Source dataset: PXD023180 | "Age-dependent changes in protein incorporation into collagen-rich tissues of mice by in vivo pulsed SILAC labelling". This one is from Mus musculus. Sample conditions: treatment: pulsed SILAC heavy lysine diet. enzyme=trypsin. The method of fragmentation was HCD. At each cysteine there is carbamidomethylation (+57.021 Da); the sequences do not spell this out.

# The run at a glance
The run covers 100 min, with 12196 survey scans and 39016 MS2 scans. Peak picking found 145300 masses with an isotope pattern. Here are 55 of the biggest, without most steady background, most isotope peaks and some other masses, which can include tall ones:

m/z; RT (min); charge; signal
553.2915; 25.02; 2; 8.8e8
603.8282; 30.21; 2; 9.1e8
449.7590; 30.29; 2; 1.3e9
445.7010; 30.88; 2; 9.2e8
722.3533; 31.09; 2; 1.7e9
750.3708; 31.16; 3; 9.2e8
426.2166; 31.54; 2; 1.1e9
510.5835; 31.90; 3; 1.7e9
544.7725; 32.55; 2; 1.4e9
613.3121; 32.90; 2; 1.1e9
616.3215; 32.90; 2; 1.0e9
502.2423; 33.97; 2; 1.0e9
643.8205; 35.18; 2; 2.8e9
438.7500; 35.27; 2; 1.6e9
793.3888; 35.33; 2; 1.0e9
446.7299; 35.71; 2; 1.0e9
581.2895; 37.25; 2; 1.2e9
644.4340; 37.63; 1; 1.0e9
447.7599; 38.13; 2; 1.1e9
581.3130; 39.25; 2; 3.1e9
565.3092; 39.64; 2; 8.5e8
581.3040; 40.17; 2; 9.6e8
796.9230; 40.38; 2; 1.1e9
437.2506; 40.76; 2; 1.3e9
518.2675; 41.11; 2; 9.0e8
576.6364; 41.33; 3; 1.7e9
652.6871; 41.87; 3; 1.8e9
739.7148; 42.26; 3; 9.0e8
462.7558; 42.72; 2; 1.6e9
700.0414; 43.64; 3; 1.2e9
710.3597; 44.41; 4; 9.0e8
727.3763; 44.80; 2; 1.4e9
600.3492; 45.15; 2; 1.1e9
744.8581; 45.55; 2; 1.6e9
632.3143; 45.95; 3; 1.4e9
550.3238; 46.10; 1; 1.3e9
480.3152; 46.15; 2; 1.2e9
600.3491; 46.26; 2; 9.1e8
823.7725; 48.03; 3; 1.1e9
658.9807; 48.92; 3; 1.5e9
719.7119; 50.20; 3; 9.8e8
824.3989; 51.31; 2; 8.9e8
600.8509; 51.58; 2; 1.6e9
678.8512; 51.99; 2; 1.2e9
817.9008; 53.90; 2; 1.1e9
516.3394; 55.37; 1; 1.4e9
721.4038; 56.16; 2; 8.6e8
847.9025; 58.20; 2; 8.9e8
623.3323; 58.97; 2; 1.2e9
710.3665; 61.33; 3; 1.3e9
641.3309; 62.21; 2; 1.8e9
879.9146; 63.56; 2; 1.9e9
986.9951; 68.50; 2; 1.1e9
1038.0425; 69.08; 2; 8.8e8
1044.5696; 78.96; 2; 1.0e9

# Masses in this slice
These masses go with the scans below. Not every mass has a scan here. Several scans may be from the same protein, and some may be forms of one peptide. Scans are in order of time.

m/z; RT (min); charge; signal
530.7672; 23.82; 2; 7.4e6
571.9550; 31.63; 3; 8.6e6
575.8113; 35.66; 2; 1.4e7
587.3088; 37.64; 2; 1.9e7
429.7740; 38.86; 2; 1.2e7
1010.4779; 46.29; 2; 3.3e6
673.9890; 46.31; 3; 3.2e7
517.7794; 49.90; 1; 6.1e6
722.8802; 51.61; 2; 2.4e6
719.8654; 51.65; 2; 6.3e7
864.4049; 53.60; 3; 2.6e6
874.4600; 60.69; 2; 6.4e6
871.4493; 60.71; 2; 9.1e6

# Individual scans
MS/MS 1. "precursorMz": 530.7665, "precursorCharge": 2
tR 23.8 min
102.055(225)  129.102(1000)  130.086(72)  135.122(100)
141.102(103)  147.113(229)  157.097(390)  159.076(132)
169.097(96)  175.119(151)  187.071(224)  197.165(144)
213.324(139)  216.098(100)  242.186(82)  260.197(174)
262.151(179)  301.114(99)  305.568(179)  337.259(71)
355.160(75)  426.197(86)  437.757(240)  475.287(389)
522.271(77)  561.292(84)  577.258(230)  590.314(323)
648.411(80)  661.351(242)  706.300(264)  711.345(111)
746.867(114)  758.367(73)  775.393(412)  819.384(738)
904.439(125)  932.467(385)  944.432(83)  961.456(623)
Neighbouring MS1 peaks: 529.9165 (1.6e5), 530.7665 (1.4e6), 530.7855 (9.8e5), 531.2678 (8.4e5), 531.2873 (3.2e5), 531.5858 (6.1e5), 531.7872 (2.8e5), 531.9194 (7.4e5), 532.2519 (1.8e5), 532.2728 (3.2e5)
Possible sequences:
- VGENADSQIK (prob. 0.99)
Peak identities:
102.055,imm E
129.102,a2
130.086,y1-NH3
147.113,y1
157.097,b2
159.076,int. GE-CO
187.071,int. GE
216.098,int. SQ
242.186,y2-H2O
260.197,y2
301.114,int. GEN
475.287,y4
590.314,y5
661.351,y6
758.367,y7-NH3
775.393,y7
904.439,y8
944.432,y9-NH3
961.456,y9

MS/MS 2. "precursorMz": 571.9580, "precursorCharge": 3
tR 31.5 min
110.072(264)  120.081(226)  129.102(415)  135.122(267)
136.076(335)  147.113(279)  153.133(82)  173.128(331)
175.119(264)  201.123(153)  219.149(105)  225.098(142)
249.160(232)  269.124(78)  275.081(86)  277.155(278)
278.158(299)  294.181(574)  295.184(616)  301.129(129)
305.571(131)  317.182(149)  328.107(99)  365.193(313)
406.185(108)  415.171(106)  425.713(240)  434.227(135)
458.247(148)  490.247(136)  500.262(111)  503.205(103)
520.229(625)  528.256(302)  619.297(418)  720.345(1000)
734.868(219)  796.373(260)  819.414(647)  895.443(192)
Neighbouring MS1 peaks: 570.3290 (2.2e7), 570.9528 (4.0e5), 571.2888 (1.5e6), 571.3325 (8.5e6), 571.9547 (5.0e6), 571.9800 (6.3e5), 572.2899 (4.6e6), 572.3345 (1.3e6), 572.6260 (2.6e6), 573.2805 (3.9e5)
Possible sequences:
- INHYPNGVVTVNCAR (prob. 0.90)
Peak identities:
110.072,imm H
136.076,imm Y
173.128,int. VT-CO
175.119,y1
201.123,int. VT
269.124,int. PNG
275.081,int. NC
301.129,int. HY
365.193,b3
406.185,y3
415.171,int. NHY
500.262,a4
503.205,y4-NH3
520.229,y4
528.256,b4
619.297,y5
720.345,y6
796.373,b7
819.414,y7
895.443,b8

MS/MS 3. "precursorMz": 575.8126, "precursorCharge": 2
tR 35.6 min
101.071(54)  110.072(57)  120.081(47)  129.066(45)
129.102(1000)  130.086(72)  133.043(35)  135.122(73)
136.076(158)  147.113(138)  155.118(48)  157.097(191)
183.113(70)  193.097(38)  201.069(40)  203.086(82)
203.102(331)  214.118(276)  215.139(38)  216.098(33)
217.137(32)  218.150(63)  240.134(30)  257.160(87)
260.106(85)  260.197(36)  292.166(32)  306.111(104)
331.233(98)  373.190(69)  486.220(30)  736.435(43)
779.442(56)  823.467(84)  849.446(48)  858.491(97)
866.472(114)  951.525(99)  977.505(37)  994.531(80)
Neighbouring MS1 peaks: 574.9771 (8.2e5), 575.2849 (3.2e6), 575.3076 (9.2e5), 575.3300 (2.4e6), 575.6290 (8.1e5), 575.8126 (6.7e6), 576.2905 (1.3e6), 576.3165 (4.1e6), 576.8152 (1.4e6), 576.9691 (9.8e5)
Possible sequences:
- GVGASGSFR[+0.9840]LAK (prob. 0.90)
Peak identities:
101.071,int. GA-CO
120.081,imm F
129.066,int. GA
129.102,a2
130.086,y1-NH3
147.113,y1
157.097,b2
214.118,b3
216.098,int. GAS
218.150,y2
331.233,y3
779.442,y7
849.446,y8-NH3
866.472,y8
977.505,y10-NH3
994.531,y10

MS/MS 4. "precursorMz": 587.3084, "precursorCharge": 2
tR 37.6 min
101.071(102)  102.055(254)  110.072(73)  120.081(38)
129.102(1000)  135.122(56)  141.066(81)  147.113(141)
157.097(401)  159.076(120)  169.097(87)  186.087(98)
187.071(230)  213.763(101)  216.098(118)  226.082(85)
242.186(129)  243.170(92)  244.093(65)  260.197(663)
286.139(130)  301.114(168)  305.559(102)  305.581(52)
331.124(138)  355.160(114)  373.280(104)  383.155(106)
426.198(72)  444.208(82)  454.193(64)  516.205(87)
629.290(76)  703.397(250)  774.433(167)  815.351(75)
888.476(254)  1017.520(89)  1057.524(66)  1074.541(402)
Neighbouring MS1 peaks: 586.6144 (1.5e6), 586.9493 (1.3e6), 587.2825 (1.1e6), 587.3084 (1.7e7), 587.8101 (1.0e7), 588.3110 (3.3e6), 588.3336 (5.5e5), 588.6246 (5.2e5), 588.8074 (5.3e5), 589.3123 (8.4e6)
Compared with scan 1, this peptide measures about 113.08 Da heavier. Shared peaks include that scan's b2. Shifted by that mass: scan 1's y1 to 260.197 (y2 here), y2 to 373.280 (y3 here), y5 to 703.397 (y6 here), y6 to 774.433 (y7 here), y7 to 888.476 (y8 here).
Possible sequences:
- VGENADSQIKL (prob. 0.99)
Peak identities:
101.071,imm Q
102.055,imm E
129.102,a2
157.097,b2
159.076,int. GE-CO
186.087,int. NA
187.071,int. GE
216.098,int. SQ
226.082,int. EN-H2O
242.186,y2-H2O
243.170,y2-NH3
244.093,int. EN
260.197,y2
286.139,b3
301.114,int. GEN
331.124,int. DSQ
373.280,y3
383.155,b4-NH3
444.208,int. DSQI
454.193,b5-NH3
703.397,y6
774.433,y7
888.476,y8
1017.520,y9
1057.524,y10-NH3
1074.541,y10

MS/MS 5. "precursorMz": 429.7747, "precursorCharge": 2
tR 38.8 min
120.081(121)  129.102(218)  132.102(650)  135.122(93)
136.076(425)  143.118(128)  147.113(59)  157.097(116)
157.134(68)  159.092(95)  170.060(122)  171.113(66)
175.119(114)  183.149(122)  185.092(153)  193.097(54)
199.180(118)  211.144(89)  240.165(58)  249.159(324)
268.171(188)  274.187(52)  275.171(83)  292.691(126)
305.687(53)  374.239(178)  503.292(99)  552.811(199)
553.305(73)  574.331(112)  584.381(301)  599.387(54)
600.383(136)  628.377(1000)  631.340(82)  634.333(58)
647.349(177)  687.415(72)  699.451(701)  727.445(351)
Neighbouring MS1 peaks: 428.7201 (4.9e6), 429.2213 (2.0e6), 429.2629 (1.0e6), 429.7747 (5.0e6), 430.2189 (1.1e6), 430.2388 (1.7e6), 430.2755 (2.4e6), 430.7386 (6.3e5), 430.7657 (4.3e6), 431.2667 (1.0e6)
Possible sequences: unknown

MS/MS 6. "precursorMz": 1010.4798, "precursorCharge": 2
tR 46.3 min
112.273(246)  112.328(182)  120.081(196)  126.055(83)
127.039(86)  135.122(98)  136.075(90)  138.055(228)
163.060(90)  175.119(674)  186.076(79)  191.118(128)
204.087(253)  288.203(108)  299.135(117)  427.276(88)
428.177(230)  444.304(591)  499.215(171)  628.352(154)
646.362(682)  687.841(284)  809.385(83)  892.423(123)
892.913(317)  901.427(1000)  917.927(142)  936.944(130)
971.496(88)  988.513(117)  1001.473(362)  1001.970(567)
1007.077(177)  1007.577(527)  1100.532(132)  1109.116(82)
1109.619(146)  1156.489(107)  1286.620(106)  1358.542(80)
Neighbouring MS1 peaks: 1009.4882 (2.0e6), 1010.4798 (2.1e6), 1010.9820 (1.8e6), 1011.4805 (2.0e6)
Possible sequences:
- FAPSNEAWENLDSDIRR (prob. 0.99)
Peak identities:
120.081,imm F
175.119,y1
191.118,a2
299.135,int. PSN
427.276,y3-NH3
428.177,int. PSNE
444.304,y3
499.215,int. PSNEA
628.352,y5-H2O
646.362,y5
687.841,y11^2
809.385,y13^2
892.423,y15-H2O^2
892.913,y15-NH3^2
901.427,y15^2
936.944,y16^2
971.496,y8-NH3
988.513,y8
1001.473,prec-H2O^2
1001.970,prec-NH3^2
1100.532,y9-NH3
1286.620,y10-NH3

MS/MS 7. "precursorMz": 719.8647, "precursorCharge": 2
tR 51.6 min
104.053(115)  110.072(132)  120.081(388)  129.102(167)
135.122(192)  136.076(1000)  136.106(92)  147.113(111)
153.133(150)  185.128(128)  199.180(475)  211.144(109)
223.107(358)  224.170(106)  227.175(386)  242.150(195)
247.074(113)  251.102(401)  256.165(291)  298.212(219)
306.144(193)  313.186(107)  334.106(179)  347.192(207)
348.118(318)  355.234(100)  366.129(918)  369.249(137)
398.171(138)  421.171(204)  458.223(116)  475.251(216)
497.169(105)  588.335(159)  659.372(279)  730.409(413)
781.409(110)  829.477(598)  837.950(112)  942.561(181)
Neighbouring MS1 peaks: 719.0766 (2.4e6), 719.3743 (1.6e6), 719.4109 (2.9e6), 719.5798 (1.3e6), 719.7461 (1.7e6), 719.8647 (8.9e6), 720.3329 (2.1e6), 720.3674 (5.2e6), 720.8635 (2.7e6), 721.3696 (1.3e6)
Possible sequences:
- YSDMIVAAIQAEK (prob. 0.99)
Peak identities:
104.053,imm M
129.102,y1-H2O
136.076,imm Y
147.113,y1
185.128,int. AI
223.107,a2
242.150,int. IQ
247.074,int. DM
251.102,b2
256.165,int. AAI
313.186,int. AIQ
334.106,int. SDM
347.192,y3
348.118,b3-H2O
355.234,int. IVAA
366.129,b3
458.223,y4-NH3
475.251,y4
497.169,b4
588.335,y5
659.372,y6
730.409,y7
829.477,y8
942.561,y9

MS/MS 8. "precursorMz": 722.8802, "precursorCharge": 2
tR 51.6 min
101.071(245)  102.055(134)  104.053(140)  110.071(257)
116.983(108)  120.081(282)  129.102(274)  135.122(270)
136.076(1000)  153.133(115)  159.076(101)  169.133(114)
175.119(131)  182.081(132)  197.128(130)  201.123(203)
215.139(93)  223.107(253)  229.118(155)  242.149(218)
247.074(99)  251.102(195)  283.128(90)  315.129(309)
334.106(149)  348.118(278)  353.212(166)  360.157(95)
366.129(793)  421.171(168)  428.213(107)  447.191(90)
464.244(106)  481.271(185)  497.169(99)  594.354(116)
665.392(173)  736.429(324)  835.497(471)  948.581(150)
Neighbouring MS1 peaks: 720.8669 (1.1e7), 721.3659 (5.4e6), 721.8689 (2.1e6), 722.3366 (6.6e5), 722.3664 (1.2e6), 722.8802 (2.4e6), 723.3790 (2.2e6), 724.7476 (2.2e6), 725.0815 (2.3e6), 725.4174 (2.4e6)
Against scan 7, this peptide measures about 6.03 Da heavier. Recurring here: that scan's b2, b3 and b4. Moved by the same mass: scan 7's y4 to 481.271, y5 to 594.354, y6 to 665.392, y7 to 736.429, y8 to 835.497.
Possible sequences:
- YSDMIVAAIQAEK[+6.0201] (prob. 0.90)
Peak identities:
101.071,imm Q
102.055,imm E
104.053,imm M
135.122,y1-H2O
136.076,imm Y
153.133,y1
223.107,a2
242.149,int. IQ
247.074,int. DM
251.102,b2
334.106,int. SDM
348.118,b3-H2O
353.212,y3
360.157,int. DMI
366.129,b3
447.191,int. SDMI
464.244,y4-NH3
481.271,y4
497.169,b4
594.354,y5
665.392,y6
736.429,y7
835.497,y8
948.581,y9

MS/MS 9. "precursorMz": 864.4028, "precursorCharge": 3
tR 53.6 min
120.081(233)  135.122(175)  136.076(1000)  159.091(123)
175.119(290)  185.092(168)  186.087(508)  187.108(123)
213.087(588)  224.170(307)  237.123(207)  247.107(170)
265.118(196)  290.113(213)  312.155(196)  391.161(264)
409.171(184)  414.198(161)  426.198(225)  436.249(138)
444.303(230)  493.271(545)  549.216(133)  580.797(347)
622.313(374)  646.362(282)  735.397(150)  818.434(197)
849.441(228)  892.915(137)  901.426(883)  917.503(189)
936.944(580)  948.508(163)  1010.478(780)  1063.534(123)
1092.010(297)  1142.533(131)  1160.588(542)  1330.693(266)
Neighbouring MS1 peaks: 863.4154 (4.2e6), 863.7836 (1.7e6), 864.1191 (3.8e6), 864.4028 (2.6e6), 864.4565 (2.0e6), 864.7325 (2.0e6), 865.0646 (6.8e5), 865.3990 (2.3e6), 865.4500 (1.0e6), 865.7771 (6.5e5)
Relative to scan 6, the neutral mass is about 571.24 Da heavier. Shared peaks include scan 6's y1, y3, y5, y15^2 and y16^2.
Possible sequences:
- GSYTYFAPSNEAWENLDSDIRR (prob. 0.90)
Peak identities:
120.081,imm F
136.076,imm Y
159.091,imm W
175.119,y1
185.092,int. PS
237.123,int. YT-CO
247.107,int. YT-H2O
265.118,int. YT
290.113,b3-H2O
391.161,b4-H2O
409.171,b4
444.303,y3
646.362,y5
892.915,y15-NH3^2
901.426,y15^2
936.944,y16^2
1010.478,y17^2
1092.010,y18^2
1142.533,y19^2

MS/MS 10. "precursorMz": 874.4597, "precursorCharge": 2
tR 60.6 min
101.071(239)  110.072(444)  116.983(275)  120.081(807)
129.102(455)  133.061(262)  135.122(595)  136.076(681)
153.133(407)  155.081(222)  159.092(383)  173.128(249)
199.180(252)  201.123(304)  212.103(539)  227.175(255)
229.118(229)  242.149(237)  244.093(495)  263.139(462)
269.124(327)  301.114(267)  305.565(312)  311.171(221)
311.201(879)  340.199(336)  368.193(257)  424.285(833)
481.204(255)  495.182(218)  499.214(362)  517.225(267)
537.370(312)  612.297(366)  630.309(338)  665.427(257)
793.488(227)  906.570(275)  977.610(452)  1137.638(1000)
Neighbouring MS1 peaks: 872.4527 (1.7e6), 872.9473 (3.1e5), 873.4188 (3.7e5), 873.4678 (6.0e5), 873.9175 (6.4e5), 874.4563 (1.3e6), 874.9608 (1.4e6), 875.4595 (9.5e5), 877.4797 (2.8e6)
Possible sequences:
- DQGPNVCALQQILGTK[+6.0201] (prob. 0.99)
Peak identities:
101.071,imm Q
135.122,y1-H2O
153.133,y1
244.093,b2
269.124,int. GPN
301.114,b3
311.171,int. PNV
311.201,y3
368.193,int. GPNV
424.285,y4
495.182,b5-NH3
537.370,y5
665.427,y6
793.488,y7
906.570,y8
977.610,y9
1137.638,y10

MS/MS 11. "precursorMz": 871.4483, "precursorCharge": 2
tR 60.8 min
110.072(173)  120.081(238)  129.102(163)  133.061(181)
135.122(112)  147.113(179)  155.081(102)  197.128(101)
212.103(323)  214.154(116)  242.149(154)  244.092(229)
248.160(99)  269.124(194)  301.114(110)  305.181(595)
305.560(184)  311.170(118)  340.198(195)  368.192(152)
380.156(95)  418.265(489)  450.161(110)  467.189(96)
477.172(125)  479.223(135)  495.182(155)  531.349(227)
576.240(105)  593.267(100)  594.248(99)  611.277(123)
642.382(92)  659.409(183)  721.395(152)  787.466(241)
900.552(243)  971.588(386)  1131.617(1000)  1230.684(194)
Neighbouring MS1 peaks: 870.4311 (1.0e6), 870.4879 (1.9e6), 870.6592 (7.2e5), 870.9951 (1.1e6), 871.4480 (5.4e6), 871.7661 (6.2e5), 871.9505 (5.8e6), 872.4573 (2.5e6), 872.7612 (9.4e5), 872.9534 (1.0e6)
Relative to scan 10, the neutral mass is about 6.02 Da lighter. Recurring here: that scan's b2 and b3. Shifted by that mass: that scan's y1 to 147.113, y3 to 305.181, y4 to 418.265, y5 to 531.349, y6 to 659.409.
Possible sequences:
- DQGPNVCALQQILGTK (prob. 0.99)
Peak identities:
129.102,y1-H2O
147.113,y1
155.081,int. GP
212.103,int. PN
214.154,int. LQ-CO
242.149,int. LQ
244.092,b2
248.160,y2
269.124,int. GPN
301.114,b3
305.181,y3
311.170,int. PNV
368.192,int. GPNV
380.156,b4-H2O
418.265,y4
495.182,b5-NH3
531.349,y5
593.267,b6-H2O
594.248,b6-NH3
611.277,b6
642.382,y6-NH3
659.409,y6
721.395,y13^2
787.466,y7
900.552,y8
971.588,y9
1131.617,y10
1230.684,y11

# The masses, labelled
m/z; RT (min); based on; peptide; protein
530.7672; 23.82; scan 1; VGENADSQIK; H1-0
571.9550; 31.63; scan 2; INHYPNGVVTVNCAR; Postn
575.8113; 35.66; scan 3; GVGASGSFR[+0.9840]LAK; H1-0
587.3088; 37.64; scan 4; VGENADSQIKL; H1-0
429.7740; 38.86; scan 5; unknown; -
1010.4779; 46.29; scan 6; FAPSNEAWENLDSDIRR; Postn
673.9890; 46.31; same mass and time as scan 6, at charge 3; FAPSNEAWENLDSDIRR; Postn
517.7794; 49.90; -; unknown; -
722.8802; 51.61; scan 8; YSDMIVAAIQAEK[+6.0201]; H1-0
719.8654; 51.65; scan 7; YSDMIVAAIQAEK; H1-0
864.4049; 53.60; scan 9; GSYTYFAPSNEAWENLDSDIRR; Postn
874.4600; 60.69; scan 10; DQGPNVCALQQILGTK[+6.0201]; Postn
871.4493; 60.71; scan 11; DQGPNVCALQQILGTK; Postn

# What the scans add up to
- Scans 1, 3, 4, 7 and 8: 4 peptides of Histone H1.0 (H1-0, P10922). These scans cover residues 28-40, 60-70 and 86-97 of its 194 residues.
- Scans 2, 6, 9, 10 and 11: 4 peptides of Periostin (Postn, Q62009). These scans cover residues 40-55, 132-153 and 198-212 of its 838 residues.